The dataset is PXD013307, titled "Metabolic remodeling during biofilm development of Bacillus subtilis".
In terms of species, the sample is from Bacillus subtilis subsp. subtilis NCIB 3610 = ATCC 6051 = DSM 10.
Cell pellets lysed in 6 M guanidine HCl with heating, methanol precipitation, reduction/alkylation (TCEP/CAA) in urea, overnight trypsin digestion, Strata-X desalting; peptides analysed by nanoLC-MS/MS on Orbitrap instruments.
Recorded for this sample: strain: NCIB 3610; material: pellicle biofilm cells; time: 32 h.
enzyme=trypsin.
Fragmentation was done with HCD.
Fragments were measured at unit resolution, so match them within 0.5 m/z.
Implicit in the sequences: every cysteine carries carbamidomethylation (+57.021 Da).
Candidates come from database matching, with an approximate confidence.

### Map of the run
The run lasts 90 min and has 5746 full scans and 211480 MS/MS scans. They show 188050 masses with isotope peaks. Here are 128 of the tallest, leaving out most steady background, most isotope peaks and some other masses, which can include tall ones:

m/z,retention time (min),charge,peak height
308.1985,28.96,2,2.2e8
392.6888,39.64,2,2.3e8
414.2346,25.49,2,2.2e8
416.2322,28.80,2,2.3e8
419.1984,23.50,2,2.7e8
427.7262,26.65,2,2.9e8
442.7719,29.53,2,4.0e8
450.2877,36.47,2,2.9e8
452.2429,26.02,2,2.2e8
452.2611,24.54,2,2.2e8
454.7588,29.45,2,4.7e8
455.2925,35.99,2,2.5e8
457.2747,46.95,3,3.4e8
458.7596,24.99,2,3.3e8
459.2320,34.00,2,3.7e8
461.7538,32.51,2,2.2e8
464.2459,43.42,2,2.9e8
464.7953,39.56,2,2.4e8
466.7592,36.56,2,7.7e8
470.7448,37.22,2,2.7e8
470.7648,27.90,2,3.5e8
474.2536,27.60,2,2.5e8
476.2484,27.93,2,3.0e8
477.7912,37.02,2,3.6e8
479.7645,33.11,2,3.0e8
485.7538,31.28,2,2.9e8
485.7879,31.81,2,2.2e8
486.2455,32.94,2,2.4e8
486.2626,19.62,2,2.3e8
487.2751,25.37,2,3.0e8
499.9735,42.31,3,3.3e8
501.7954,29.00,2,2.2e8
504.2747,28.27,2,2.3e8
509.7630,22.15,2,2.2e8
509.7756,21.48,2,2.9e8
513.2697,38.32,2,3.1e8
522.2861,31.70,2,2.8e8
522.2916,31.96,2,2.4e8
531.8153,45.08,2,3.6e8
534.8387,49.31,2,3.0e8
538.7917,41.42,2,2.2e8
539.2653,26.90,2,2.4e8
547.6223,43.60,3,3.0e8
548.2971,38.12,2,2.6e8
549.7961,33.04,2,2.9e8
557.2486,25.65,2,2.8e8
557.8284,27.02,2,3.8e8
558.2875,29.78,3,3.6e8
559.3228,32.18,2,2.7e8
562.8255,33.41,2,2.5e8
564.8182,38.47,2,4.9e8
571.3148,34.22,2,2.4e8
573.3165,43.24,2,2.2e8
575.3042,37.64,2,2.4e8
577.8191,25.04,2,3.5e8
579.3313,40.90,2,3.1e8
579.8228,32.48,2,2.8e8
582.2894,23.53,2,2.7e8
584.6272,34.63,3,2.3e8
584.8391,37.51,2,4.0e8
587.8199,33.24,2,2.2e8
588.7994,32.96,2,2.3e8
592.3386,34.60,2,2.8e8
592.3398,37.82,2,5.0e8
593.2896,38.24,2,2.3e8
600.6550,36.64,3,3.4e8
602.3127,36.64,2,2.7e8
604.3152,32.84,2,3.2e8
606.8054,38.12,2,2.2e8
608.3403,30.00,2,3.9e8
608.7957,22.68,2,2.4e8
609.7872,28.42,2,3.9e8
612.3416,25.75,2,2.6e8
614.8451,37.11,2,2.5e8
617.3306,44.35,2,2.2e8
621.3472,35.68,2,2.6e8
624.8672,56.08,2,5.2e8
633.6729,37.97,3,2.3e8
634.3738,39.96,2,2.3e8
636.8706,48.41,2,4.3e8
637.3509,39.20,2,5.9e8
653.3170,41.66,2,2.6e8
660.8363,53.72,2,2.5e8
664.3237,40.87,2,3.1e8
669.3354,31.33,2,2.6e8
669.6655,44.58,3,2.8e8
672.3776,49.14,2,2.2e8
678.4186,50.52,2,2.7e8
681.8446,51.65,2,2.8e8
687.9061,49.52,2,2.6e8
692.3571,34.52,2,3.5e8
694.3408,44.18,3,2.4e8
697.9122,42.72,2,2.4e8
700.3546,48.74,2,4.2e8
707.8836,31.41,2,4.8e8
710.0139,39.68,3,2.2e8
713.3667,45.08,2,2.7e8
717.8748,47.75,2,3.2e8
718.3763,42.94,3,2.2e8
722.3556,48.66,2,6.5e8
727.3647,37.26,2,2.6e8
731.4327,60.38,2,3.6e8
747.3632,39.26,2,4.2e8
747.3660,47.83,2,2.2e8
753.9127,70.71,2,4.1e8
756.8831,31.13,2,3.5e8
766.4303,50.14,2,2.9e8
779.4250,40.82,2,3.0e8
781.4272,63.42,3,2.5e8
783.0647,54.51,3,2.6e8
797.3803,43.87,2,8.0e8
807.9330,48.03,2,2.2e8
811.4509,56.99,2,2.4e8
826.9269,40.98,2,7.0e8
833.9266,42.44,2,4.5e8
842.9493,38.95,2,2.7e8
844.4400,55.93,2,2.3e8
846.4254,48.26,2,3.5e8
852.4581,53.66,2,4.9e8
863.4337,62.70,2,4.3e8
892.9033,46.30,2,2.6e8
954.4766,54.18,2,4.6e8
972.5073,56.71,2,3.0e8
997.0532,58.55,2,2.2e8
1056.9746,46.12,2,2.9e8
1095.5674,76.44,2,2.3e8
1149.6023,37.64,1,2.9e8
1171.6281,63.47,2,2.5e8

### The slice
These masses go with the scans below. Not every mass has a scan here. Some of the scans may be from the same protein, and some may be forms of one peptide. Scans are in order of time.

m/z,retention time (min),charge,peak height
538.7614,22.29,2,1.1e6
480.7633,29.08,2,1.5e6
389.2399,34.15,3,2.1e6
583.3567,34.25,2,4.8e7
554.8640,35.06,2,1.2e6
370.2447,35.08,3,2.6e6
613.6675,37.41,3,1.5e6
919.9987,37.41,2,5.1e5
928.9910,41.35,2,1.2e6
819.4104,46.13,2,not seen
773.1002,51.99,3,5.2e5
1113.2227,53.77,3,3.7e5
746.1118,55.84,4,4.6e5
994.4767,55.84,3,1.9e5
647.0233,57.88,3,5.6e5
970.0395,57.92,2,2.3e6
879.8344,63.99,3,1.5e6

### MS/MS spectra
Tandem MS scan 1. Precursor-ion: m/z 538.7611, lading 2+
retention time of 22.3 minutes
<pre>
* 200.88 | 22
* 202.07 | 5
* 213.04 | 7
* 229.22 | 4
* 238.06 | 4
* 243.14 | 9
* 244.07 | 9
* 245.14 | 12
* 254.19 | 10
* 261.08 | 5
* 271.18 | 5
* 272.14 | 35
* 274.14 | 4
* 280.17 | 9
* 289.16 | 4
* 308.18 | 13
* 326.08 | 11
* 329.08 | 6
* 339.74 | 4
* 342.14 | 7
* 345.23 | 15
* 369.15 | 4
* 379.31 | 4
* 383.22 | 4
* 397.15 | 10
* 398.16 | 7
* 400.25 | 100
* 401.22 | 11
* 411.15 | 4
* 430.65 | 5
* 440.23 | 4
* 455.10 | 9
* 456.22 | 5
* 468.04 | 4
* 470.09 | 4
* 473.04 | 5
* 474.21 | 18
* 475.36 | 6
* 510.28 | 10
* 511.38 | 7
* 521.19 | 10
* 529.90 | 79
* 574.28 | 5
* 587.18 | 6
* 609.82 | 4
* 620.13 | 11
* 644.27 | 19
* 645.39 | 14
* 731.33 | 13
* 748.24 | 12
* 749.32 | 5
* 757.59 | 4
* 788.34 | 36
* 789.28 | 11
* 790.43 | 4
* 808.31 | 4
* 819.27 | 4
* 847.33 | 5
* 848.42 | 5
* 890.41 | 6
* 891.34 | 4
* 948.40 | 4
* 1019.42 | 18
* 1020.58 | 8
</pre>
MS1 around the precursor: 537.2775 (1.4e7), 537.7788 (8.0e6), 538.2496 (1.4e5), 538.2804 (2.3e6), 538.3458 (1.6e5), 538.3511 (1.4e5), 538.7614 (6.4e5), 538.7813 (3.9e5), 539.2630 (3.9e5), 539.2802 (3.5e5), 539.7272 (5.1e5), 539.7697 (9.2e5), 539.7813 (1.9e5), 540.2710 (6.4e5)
Top candidate: QCGSGLEAVR 99%
Source protein: Putative acetyl-CoA C-acetyltransferase YhfS (yhfS, O07618)
Peak assignments: 261.08 (a2), 272.14 (b2-NH3), 274.14 (y2), 289.16 (b2), 329.08 (b3-NH3), 345.23 (y3), 473.04 (b5-NH3), 474.21 (y4), 475.36 (y4 M+1), 529.90 (p-H2O^2), 644.27 (y6), 731.33 (y7), 788.34 (y8), 789.28 (y8 M+1), 948.40 (y9)

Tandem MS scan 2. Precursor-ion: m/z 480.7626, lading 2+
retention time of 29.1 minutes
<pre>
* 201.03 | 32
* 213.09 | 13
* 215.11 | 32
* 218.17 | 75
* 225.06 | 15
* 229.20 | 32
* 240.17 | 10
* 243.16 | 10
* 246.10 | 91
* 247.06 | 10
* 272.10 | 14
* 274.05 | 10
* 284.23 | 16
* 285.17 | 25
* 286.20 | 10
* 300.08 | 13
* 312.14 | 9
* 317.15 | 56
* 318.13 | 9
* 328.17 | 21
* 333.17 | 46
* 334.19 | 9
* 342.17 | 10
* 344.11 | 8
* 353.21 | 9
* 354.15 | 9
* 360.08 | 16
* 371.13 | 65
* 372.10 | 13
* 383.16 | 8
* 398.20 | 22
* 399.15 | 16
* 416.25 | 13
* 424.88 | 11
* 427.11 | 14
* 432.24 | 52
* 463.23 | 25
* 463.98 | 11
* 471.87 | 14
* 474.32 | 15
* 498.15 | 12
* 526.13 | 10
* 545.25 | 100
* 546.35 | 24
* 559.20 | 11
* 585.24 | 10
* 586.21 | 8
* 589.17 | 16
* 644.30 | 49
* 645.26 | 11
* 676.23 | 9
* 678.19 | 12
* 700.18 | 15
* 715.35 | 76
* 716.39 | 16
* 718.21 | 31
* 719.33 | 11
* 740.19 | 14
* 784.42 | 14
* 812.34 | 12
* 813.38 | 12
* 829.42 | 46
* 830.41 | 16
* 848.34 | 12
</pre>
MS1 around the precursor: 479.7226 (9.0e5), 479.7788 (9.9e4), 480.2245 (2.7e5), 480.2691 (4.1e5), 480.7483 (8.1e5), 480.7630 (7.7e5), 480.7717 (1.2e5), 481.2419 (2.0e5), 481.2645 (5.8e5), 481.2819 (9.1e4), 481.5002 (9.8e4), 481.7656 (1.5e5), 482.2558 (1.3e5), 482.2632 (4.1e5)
Top candidate: MNAVIVDAK 99%
Source protein: Putative acetyl-CoA C-acetyltransferase YhfS (yhfS, O07618)
Peak assignments: 218.17 (y2), 246.10 (b2), 300.08 (b3-NH3), 317.15 (b3), 333.17 (y3), 398.20 (b4-H2O), 416.25 (b4), 432.24 (y4), 471.87 (p-H2O^2), 545.25 (y5), 546.35 (y5 M+1), 644.30 (y6), 645.26 (y6 M+1), 715.35 (y7), 716.39 (y7 M+1), 829.42 (y8), 830.41 (y8 M+1)

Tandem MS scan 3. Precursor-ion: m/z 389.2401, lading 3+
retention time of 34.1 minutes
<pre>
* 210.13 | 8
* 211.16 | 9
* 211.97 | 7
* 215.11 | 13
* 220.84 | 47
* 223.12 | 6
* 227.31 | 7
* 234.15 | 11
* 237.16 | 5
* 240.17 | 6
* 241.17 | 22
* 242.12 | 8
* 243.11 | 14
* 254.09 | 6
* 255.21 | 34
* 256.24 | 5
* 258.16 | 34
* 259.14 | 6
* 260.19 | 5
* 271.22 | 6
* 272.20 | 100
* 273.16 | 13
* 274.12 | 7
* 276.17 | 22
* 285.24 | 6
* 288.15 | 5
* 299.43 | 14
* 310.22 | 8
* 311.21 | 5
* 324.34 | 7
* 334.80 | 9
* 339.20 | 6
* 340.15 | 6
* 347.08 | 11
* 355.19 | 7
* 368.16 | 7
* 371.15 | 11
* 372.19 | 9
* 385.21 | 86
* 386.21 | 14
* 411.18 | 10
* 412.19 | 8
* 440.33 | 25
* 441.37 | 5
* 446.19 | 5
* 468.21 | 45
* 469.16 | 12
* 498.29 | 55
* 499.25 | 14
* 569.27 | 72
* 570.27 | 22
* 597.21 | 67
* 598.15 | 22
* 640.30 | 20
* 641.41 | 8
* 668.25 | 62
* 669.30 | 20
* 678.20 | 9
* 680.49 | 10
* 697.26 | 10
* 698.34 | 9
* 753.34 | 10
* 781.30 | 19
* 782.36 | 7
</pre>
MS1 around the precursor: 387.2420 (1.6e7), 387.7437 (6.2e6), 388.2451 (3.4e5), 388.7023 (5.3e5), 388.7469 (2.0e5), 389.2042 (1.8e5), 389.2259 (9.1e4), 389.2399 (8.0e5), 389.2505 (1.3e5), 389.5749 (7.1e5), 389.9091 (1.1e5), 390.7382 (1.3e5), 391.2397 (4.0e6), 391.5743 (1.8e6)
Top candidate: TRPIEAIIPR 99%
Source protein: Putative acetyl-CoA C-acetyltransferase YhfS (yhfS, O07618)
Peak assignments: 240.17 (b2-H2O), 254.09 (y2-H2O), 258.16 (b2), 272.20 (y2), 285.24 (y5^2), 299.43 (b5^2), 334.80 (b6^2), 355.19 (b3), 368.16 (y3-NH3), 385.21 (y3), 386.21 (y3 M+1), 468.21 (b4), 469.16 (b4 M+1), 498.29 (y4), 499.25 (y4 M+1), 569.27 (y5), 570.27 (y5 M+1), 597.21 (b5), 598.15 (b5 M+1), 668.25 (b6), 669.30 (b6 M+1), 781.30 (b7), 782.36 (b7 M+1)

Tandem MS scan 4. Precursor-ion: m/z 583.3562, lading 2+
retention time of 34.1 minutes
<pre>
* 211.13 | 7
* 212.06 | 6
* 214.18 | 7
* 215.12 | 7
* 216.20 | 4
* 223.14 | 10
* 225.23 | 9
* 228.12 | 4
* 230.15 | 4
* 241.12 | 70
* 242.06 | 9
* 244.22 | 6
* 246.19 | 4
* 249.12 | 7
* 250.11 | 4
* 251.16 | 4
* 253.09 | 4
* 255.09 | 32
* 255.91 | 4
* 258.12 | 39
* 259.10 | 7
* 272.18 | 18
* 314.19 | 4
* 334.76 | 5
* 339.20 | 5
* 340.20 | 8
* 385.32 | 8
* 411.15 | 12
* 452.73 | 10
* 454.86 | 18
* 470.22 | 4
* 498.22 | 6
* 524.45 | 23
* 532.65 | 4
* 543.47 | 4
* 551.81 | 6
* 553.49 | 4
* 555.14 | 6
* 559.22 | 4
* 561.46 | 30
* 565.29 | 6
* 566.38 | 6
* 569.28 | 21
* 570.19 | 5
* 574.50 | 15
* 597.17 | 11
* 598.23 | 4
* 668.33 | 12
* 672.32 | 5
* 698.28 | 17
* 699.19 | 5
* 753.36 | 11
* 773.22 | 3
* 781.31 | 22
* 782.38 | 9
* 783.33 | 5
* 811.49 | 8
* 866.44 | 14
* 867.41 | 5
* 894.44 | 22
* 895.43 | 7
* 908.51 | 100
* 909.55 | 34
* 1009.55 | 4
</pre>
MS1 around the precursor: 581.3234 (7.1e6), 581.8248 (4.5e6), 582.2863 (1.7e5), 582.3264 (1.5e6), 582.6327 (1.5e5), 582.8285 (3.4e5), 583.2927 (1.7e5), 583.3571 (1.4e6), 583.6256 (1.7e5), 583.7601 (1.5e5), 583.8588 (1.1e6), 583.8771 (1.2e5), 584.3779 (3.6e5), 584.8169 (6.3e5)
The same neutral mass as scan 3, in a different charge state and at about the same time. Shared peaks include scan 3's b2, b5, b6, b7, y2, y3, y4 and y5.
Top candidate: TRPIEAIIPR 99%
Source protein: Putative acetyl-CoA C-acetyltransferase YhfS (yhfS, O07618)
Peak assignments: 230.15 (a2), 241.12 (b2-NH3), 255.09 (y2-NH3), 258.12 (b2), 272.18 (y2), 385.32 (y3), 454.86 (y8^2), 498.22 (y4), 569.28 (y5), 570.19 (y5 M+1), 574.50 (p-H2O^2), 597.17 (b5), 598.23 (b5 M+1), 668.33 (b6), 698.28 (y6), 699.19 (y6 M+1), 753.36 (a7), 781.31 (b7), 782.38 (b7 M+1), 811.49 (y7), 866.44 (a8), 894.44 (b8), 895.43 (b8 M+1), 908.51 (y8), 909.55 (y8 M+1)

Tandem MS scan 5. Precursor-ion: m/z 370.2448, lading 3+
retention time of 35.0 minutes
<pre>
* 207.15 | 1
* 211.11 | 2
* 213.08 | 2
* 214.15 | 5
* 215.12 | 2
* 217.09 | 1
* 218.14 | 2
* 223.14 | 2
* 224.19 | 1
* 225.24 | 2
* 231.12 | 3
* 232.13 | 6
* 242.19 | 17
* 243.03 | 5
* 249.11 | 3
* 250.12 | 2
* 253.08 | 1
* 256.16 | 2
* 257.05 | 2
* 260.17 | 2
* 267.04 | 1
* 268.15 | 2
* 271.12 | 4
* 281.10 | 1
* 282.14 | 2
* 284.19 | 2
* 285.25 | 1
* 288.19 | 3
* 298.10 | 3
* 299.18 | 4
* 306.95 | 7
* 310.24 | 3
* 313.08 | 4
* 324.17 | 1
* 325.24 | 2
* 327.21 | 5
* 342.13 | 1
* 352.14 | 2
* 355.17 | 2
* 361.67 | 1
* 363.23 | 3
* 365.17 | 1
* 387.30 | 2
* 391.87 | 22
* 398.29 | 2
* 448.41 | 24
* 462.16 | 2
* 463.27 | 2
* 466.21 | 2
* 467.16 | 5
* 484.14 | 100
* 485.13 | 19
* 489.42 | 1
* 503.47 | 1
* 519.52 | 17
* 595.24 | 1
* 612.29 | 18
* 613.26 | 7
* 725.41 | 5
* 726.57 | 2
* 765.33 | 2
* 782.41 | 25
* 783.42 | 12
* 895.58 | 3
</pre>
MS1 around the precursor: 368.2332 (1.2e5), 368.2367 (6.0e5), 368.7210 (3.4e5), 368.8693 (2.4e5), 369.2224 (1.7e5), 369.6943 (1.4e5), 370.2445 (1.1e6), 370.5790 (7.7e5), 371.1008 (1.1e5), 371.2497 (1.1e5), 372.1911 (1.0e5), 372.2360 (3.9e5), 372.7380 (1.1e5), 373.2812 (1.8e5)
Top candidate: AAALGLKPVLR 99%
Source protein: Putative acetyl-CoA C-acetyltransferase YhfS (yhfS, O07618)
Peak assignments: 214.15 (b3), 249.11 (b6^2), 271.12 (y2-NH3), 288.19 (y2), 306.95 (y5^2), 313.08 (b7^2), 327.21 (b4), 363.23 (y6^2), 387.30 (y3), 391.87 (y7^2), 448.41 (y8^2), 466.21 (y4-H2O), 484.14 (y4 or y9^2), 519.52 (y10^2), 612.29 (y5), 613.26 (y5 M+1), 725.41 (y6), 726.57 (y6 M+1), 782.41 (y7), 783.42 (y7 M+1), 895.58 (y8)

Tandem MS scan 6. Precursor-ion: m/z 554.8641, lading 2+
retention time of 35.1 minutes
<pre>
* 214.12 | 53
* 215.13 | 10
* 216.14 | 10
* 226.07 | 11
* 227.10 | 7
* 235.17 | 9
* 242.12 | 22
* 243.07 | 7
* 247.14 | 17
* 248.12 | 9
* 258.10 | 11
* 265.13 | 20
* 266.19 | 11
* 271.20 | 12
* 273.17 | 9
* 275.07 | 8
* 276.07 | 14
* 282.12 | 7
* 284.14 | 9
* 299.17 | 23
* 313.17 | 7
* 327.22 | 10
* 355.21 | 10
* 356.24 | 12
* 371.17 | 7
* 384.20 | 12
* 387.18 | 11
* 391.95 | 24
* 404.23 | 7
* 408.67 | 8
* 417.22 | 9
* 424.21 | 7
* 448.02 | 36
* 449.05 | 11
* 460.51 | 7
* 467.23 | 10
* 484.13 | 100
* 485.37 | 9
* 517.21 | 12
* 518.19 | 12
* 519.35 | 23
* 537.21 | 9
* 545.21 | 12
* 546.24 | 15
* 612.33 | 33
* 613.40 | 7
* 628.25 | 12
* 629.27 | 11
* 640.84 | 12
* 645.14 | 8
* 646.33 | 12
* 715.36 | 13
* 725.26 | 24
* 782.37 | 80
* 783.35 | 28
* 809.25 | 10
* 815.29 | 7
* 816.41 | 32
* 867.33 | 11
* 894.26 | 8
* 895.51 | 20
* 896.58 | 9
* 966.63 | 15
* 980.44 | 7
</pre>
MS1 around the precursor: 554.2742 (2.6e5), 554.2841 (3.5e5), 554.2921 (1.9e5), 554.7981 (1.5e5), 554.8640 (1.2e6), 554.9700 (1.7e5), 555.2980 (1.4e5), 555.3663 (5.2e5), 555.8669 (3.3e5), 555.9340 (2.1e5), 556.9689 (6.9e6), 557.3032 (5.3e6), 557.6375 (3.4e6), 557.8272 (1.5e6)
Same neutral mass as scan 5, in a different charge state and at about the same time. The peaks in common include scan 5's y3, y5, y6, y7, y7^2, y8, y8^2 and y10^2.
Top candidate: AAALGLKPVLR 99%
Source protein: Putative acetyl-CoA C-acetyltransferase YhfS (yhfS, O07618)
Peak assignments: 214.12 (b3), 299.17 (a4), 313.17 (b7^2), 327.22 (b4), 384.20 (b5), 387.18 (y3), 391.95 (y7^2), 448.02 (y8^2), 467.23 (y4-NH3), 484.13 (y4), 519.35 (y10^2), 612.33 (y5), 613.40 (y5 M+1), 725.26 (y6), 782.37 (y7), 783.35 (y7 M+1), 895.51 (y8), 896.58 (y8 M+1), 966.63 (y9)

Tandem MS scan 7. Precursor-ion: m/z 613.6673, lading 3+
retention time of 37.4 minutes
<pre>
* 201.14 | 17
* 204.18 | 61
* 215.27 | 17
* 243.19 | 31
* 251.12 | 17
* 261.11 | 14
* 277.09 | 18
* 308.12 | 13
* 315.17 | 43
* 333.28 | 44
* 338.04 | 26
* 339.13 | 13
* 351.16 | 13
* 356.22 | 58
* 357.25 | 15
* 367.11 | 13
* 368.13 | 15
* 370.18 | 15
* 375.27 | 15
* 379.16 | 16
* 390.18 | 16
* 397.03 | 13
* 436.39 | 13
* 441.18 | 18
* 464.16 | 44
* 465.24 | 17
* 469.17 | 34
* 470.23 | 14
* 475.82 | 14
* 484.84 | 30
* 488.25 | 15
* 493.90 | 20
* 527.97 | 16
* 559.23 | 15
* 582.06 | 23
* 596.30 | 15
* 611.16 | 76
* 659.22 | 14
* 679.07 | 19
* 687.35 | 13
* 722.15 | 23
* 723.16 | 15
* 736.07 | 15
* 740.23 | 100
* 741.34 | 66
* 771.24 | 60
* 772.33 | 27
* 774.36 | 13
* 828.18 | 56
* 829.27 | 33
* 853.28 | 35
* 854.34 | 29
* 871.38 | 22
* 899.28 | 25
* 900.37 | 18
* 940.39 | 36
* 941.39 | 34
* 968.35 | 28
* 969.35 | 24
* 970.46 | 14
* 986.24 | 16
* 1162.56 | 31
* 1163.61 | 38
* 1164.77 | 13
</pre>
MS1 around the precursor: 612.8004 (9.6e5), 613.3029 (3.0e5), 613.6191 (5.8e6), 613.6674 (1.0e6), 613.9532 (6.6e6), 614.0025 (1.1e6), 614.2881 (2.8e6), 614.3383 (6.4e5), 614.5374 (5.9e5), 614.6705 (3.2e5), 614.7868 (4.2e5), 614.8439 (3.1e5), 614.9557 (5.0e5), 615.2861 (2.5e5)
Top candidate: GGALALGHPYGASGAALVTR 99%
Source protein: Putative acetyl-CoA C-acetyltransferase YhfS (yhfS, O07618)
Peak assignments: 370.18 (b5), 375.27 (y3), 469.17 (b10^2), 488.25 (y4), 559.23 (y5), 582.06 (y12^2), 596.30 (b14-H2O^2), 679.07 (y14^2), 687.35 (y7), 771.24 (y16^2), 774.36 (y8 or b9), 1162.56 (y12)

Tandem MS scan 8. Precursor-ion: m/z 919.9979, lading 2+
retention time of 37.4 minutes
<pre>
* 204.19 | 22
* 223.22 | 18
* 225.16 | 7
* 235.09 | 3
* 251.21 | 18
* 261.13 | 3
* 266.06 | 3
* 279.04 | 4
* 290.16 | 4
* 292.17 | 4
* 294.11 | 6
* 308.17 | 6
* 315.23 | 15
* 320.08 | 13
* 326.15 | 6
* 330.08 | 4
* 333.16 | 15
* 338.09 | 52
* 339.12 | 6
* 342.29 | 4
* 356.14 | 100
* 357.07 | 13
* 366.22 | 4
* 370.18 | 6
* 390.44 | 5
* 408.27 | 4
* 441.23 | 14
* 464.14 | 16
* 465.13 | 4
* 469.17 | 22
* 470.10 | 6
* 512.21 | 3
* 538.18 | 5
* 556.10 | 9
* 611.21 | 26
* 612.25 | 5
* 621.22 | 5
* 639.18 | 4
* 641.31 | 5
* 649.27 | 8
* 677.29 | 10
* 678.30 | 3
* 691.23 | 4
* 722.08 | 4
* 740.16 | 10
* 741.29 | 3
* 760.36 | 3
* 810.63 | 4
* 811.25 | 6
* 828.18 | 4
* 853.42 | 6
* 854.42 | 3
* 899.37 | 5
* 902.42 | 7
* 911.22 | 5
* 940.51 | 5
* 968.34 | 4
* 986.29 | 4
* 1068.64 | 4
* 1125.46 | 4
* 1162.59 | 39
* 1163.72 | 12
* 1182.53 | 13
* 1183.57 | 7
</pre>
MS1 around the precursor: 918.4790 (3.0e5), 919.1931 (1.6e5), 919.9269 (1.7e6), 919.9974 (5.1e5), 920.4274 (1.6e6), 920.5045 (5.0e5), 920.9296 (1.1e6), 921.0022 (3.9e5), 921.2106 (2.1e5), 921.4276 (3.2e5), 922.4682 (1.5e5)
Same neutral mass as scan 7, at another charge and at about the same time. The peaks in common include that scan's b5, b10^2 and y12.
Top candidate: GGALALGHPYGASGAALVTR 60%; anything else 40%
Source protein: Putative acetyl-CoA C-acetyltransferase YhfS (yhfS, O07618), if the peptide is right
Peak assignments: 342.29 (a5), 370.18 (b5), 469.17 (b10^2), 512.21 (a7), 649.27 (a8), 677.29 (b8), 678.30 (b8 M+1), 902.42 (y10), 1162.59 (y12), 1163.72 (y12 M+1)

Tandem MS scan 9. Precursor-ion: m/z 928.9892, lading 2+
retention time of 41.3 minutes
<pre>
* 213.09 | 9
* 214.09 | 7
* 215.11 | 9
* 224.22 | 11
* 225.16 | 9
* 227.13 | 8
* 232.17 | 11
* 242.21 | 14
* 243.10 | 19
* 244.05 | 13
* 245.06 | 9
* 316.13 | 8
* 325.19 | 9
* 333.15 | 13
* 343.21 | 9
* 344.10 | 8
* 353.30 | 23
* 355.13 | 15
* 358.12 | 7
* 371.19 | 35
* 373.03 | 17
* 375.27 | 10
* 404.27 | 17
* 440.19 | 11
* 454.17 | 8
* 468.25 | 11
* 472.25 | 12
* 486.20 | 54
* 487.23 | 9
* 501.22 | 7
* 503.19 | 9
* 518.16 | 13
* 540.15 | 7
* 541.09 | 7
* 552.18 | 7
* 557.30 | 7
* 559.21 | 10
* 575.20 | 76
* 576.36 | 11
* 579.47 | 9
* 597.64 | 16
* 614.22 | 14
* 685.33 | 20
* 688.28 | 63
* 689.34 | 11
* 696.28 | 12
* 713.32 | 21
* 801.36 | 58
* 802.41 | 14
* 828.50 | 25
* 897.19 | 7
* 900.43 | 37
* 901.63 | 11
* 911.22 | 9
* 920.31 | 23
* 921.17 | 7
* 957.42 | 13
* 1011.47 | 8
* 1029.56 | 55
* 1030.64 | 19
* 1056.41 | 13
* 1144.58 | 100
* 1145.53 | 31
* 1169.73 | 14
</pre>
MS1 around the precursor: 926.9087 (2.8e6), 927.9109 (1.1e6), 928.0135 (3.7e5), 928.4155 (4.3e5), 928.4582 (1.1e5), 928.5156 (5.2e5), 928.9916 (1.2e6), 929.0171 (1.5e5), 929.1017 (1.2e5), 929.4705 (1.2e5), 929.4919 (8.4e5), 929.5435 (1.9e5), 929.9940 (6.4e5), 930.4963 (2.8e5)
Top candidate: KLEDQVDEVILGNATGR 99%
Source protein: Putative acetyl-CoA C-acetyltransferase YhfS (yhfS, O07618)
Peak assignments: 215.11 (y2-NH3), 224.22 (b2-H2O), 232.17 (y2), 242.21 (b2), 316.13 (y3-NH3), 333.15 (y3), 343.21 (a3), 371.19 (b3), 404.27 (y4), 468.25 (b4-H2O), 486.20 (b4), 487.23 (b4 M+1), 501.22 (y5-NH3), 518.16 (y5), 557.30 (y6-H2O), 575.20 (y6), 576.36 (y6 M+1), 614.22 (b5), 685.33 (a6), 688.28 (y7), 689.34 (y7 M+1), 696.28 (b6-NH3), 713.32 (b6), 801.36 (y8), 802.41 (y8 M+1), 828.50 (b7), 900.43 (y9), 901.63 (y9 M+1), 957.42 (b8), 1029.56 (y10), 1030.64 (y10 M+1), 1056.41 (b9), 1144.58 (y11), 1145.53 (y11 M+1)

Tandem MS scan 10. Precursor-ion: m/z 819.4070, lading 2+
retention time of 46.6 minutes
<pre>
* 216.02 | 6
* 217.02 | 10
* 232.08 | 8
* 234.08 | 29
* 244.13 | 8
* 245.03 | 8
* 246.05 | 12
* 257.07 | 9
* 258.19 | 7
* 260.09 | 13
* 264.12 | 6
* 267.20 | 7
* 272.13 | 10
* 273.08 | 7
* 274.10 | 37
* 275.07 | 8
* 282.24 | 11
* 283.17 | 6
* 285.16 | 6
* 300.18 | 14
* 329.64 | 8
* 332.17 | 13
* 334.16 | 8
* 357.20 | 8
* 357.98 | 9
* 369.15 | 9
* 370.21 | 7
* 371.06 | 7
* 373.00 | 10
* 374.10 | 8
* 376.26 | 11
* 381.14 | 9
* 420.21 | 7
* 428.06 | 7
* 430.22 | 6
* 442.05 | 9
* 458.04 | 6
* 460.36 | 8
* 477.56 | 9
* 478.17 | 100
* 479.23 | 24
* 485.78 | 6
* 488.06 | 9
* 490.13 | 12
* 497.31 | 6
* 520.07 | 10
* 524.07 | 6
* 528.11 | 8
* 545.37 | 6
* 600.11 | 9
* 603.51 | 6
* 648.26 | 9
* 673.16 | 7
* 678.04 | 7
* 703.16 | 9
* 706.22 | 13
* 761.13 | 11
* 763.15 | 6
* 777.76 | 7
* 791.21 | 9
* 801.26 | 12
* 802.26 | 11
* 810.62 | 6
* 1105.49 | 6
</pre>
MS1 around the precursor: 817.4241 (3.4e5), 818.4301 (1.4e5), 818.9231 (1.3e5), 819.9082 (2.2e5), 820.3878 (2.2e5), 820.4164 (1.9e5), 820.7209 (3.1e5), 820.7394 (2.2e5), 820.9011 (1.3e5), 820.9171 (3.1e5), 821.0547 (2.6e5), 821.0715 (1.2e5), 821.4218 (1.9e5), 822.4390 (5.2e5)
Top candidate: ICVCSQELGIPFSK 99%
Source protein: Putative acetyl-CoA C-acetyltransferase YhfS (yhfS, O07618)
Peak assignments: 216.02 (y2-H2O), 217.02 (y2-NH3), 234.08 (y2), 246.05 (a2), 274.10 (b2), 373.00 (b3), 381.14 (y3), 478.17 (y4), 479.23 (y4 M+1), 648.26 (y6), 1105.49 (y10)

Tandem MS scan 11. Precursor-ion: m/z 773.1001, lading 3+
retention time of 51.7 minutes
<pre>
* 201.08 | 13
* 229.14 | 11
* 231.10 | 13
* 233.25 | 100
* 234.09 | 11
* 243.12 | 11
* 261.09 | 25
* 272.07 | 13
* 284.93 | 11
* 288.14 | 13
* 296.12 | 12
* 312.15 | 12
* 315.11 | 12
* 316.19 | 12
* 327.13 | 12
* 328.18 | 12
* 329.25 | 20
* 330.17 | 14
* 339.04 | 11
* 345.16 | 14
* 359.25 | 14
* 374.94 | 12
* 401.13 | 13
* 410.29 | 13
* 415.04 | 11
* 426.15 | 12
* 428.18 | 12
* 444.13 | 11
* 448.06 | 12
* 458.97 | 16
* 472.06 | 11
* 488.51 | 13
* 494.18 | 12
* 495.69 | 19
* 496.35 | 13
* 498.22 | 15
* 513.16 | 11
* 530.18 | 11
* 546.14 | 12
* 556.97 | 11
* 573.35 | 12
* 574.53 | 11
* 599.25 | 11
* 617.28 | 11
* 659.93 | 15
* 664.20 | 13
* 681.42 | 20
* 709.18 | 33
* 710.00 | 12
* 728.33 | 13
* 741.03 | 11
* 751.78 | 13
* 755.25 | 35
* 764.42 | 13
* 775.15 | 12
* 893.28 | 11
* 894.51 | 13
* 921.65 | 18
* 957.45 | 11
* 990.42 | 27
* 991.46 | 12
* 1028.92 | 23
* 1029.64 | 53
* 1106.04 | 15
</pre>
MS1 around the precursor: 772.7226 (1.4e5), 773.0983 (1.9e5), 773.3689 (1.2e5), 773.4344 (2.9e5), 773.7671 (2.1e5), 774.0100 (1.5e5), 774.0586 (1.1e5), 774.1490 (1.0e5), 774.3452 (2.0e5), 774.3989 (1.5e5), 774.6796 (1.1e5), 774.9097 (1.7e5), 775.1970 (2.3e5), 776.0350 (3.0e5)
Top candidate: FIGSAVSGIHPNFPPAAPVVAIR 90%
Source protein: Putative acetyl-CoA C-acetyltransferase YhfS (yhfS, O07618)
Peak assignments: 233.25 (a2), 243.12 (b2-H2O), 261.09 (b2), 288.14 (y2), 359.25 (y3), 664.20 (b13^2), 921.65 (y18^2 or b19-H2O^2), 990.42 (y10), 991.46 (y10 M+1), 1028.92 (y21^2)

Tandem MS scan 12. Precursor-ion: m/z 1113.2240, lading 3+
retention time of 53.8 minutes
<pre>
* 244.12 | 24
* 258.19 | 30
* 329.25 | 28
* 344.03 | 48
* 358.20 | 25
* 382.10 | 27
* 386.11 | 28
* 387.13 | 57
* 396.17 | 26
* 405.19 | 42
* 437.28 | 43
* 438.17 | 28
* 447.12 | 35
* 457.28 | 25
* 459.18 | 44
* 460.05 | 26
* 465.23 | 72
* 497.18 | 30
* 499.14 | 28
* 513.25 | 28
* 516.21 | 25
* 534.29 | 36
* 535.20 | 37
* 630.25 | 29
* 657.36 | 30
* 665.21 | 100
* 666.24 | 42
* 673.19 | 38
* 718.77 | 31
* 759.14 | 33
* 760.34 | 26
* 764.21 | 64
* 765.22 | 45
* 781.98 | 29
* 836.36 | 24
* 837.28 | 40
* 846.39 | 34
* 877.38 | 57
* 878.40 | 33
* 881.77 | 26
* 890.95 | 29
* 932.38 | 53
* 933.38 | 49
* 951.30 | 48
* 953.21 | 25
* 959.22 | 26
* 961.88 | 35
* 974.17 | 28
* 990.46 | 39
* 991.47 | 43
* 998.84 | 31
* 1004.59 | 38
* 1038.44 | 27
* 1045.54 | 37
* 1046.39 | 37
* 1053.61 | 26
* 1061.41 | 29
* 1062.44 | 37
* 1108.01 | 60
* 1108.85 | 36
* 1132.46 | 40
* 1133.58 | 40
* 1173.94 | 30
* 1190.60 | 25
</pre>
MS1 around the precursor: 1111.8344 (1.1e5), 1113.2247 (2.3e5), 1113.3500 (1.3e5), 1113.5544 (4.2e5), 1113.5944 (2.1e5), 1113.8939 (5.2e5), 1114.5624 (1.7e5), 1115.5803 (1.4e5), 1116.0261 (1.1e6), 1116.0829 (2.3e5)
Top candidate: AKPVFDTSSGTVTAANSSGIADGAAALLVMEEEK 90%
Source protein: Putative acetyl-CoA C-acetyltransferase YhfS (yhfS, O07618)
Peak assignments: 396.17 (b4), 405.19 (y3), 516.21 (y4-H2O), 534.29 (y4), 665.21 (y5), 666.24 (y5 M+1), 764.21 (y6), 846.39 (b8), 877.38 (y7), 878.40 (y7 M+1), 953.21 (y19^2), 990.46 (y8 or b10), 1061.41 (y9), 1132.46 (y10), 1190.60 (b12)

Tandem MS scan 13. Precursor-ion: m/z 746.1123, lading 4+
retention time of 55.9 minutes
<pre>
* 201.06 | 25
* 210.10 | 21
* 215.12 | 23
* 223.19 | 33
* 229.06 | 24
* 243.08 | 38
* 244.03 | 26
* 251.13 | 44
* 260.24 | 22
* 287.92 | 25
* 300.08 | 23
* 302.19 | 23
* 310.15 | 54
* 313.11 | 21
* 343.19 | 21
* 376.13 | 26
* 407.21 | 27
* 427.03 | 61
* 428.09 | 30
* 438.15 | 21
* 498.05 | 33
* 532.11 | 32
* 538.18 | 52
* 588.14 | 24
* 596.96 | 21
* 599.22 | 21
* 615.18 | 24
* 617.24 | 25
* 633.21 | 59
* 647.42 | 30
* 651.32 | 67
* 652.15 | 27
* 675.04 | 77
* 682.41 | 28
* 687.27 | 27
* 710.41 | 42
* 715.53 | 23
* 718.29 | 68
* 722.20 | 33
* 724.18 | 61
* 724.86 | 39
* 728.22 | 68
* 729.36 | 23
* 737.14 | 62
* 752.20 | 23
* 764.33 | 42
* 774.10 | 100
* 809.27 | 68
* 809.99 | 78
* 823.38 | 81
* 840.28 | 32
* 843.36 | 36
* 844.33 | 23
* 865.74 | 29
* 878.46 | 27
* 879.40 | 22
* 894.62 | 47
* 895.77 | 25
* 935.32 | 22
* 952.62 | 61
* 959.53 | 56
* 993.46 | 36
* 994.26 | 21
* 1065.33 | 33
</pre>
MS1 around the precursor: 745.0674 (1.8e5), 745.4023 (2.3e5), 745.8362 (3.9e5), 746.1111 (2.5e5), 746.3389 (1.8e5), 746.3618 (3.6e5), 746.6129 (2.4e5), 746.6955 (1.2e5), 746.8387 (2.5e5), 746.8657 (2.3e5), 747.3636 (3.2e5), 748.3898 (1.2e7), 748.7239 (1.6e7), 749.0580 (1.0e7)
Top candidate: NAHDEGFYREEVVALGELETDEAFLK 99%
Source protein: Putative acetyl-CoA C-acetyltransferase YhfS (yhfS, O07618)
Peak assignments: 260.24 (y2), 407.21 (y3), 438.15 (b4), 596.96 (b16^3), 675.04 (b11^2), 718.29 (y13^2), 722.20 (y6), 774.10 (b13^2), 809.27 (b14^2), 823.38 (y7), 865.74 (b15^2), 894.62 (b16^2), 935.32 (y8-NH3), 952.62 (y8), 1065.33 (y9)

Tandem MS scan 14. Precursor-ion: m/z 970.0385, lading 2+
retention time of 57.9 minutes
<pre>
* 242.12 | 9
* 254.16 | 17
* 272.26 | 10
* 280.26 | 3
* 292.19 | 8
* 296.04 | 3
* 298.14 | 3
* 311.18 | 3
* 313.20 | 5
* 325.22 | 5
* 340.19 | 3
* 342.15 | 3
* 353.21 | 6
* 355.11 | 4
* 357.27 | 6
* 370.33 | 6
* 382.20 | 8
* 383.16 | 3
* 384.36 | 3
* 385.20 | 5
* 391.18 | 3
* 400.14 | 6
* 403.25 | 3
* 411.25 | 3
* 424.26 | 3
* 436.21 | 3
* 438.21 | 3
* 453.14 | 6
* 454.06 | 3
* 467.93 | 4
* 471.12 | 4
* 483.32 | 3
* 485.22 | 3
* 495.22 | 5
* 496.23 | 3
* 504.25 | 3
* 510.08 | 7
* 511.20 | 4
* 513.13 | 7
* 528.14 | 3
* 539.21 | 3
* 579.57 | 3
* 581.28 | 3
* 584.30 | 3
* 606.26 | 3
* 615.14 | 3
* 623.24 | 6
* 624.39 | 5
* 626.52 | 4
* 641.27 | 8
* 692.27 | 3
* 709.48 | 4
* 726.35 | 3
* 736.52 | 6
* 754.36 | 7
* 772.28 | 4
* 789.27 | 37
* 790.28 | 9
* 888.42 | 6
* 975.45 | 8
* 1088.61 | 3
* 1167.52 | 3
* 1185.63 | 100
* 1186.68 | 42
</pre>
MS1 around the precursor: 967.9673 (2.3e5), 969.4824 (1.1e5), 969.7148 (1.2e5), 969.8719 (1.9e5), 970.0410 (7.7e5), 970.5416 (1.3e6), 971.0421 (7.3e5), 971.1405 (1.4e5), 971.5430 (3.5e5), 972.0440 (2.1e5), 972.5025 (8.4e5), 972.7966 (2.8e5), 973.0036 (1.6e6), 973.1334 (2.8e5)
Top candidate: LSALQAGLPLSVPGMTIDR 99%
Source protein: Putative acetyl-CoA C-acetyltransferase YhfS (yhfS, O07618)
Peak assignments: 254.16 (b3-H2O), 272.26 (b3), 357.27 (a4), 403.25 (y3), 485.22 (a5), 495.22 (b5-H2O), 504.25 (y4), 584.30 (b6), 623.24 (b7-H2O), 641.27 (b7), 692.27 (y6), 726.35 (a8), 736.52 (b8-H2O), 754.36 (b8), 772.28 (y7-NH3), 789.27 (y7), 790.28 (y7 M+1), 888.42 (y8), 975.45 (y9), 1088.61 (y10), 1167.52 (y11-H2O), 1185.63 (y11), 1186.68 (y11 M+1)

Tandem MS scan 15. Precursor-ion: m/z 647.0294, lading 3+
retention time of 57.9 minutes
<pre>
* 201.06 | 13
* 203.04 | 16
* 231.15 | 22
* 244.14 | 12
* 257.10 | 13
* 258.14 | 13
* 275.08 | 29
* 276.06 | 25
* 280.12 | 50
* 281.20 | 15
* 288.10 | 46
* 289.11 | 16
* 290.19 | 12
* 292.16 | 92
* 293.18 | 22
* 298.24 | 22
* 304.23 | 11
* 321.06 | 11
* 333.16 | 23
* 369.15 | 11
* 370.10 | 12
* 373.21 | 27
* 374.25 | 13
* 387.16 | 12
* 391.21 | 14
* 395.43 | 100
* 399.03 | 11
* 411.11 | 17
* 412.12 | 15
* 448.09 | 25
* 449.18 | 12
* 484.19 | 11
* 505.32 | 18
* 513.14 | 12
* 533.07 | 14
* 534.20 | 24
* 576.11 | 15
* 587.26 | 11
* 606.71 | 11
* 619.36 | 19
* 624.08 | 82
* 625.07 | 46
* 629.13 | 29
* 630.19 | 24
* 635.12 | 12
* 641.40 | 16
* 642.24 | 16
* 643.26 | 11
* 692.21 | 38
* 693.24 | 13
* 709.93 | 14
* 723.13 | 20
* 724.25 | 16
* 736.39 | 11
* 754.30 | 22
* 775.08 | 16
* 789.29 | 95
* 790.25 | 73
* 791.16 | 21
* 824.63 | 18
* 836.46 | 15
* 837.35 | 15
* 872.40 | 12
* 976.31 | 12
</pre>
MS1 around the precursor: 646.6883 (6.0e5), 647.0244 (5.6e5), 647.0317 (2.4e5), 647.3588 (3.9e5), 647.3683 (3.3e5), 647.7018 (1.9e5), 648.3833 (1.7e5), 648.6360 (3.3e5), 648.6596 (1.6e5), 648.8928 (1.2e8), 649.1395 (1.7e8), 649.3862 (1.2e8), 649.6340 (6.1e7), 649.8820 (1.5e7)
The same neutral mass as scan 14, in a different charge state and at about the same time. Shared peaks include scan 14's b8, y6 and y7.
Top candidate: LSALQAGLPLSVPGMTIDR 90%
Source protein: Putative acetyl-CoA C-acetyltransferase YhfS (yhfS, O07618)
Peak assignments: 201.06 (b2), 244.14 (a3), 395.43 (y7^2), 513.14 (b5), 624.08 (b13^2), 635.12 (y5), 692.21 (y6), 693.24 (y6 M+1), 736.39 (b8-H2O), 754.30 (b8), 789.29 (y7)

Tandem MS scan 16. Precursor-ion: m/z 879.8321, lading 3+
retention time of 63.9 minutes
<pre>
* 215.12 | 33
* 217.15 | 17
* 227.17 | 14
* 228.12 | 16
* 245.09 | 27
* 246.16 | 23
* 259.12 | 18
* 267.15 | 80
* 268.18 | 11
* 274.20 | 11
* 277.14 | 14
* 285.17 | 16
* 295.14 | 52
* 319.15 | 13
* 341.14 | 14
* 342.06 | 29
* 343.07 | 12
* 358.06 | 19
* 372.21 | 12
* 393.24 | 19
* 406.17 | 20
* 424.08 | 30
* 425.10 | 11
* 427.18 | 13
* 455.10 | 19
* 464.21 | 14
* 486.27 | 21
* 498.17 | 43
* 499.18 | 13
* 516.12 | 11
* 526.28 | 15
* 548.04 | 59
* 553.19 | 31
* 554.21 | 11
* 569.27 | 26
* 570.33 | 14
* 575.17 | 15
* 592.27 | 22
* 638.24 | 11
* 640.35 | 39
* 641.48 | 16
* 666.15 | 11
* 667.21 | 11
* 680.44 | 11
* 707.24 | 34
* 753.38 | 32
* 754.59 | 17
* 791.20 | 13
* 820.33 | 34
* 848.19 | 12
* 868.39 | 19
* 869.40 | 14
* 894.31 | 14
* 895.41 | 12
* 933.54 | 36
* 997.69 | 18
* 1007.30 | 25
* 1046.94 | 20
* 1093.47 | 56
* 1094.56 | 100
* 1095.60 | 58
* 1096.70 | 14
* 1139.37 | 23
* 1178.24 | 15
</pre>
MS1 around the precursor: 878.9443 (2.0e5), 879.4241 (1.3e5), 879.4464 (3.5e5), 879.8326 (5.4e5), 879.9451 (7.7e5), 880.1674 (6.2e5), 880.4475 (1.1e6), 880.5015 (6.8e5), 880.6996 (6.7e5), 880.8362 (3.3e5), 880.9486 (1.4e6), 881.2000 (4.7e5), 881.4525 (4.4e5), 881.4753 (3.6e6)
Top candidate: TIFGNQNGLLKPFLPEDLAAPIIR 90%
Source protein: Putative acetyl-CoA C-acetyltransferase YhfS (yhfS, O07618)
Peak assignments: 215.12 (b2), 267.15 (b5^2), 285.17 (y5^2), 498.17 (y4), 499.18 (y4 M+1), 516.12 (b5-NH3), 548.04 (y10^2), 569.27 (y5), 640.35 (y6), 641.48 (y6 M+1), 753.38 (y7), 868.39 (y8), 1094.56 (y10), 1095.60 (y10 M+1)

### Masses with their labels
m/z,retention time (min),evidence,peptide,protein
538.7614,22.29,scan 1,QCGSGLEAVR,yhfS
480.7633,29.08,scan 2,MNAVIVDAK,yhfS
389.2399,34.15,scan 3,TRPIEAIIPR,yhfS
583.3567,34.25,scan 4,TRPIEAIIPR,yhfS
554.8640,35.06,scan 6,AAALGLKPVLR,yhfS
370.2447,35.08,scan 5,AAALGLKPVLR,yhfS
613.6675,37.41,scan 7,GGALALGHPYGASGAALVTR,yhfS
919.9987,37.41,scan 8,GGALALGHPYGASGAALVTR (uncertain),"yhfS, if the peptide is right"
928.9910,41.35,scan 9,KLEDQVDEVILGNATGR,yhfS
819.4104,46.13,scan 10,ICVCSQELGIPFSK,yhfS
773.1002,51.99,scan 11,FIGSAVSGIHPNFPPAAPVVAIR,yhfS
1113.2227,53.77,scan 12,AKPVFDTSSGTVTAANSSGIADGAAALLVMEEEK,yhfS
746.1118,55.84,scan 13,NAHDEGFYREEVVALGELETDEAFLK,yhfS
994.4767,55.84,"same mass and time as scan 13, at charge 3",NAHDEGFYREEVVALGELETDEAFLK,yhfS
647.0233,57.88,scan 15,LSALQAGLPLSVPGMTIDR,yhfS
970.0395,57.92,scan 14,LSALQAGLPLSVPGMTIDR,yhfS
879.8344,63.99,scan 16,TIFGNQNGLLKPFLPEDLAAPIIR,yhfS

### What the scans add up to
- Scans 1, 2, 3, 4, 5, 6, 7, 9, 10, 11, 12, 13, 14, 15 and 16: 12 peptides of Putative acetyl-CoA C-acetyltransferase YhfS (yhfS, O07618). These scans cover residues 1-9, 11-34, 39-55, 62-90, 164-267, 293-306 and 311-330 of its 364 residues. Scan 8 may belong here too.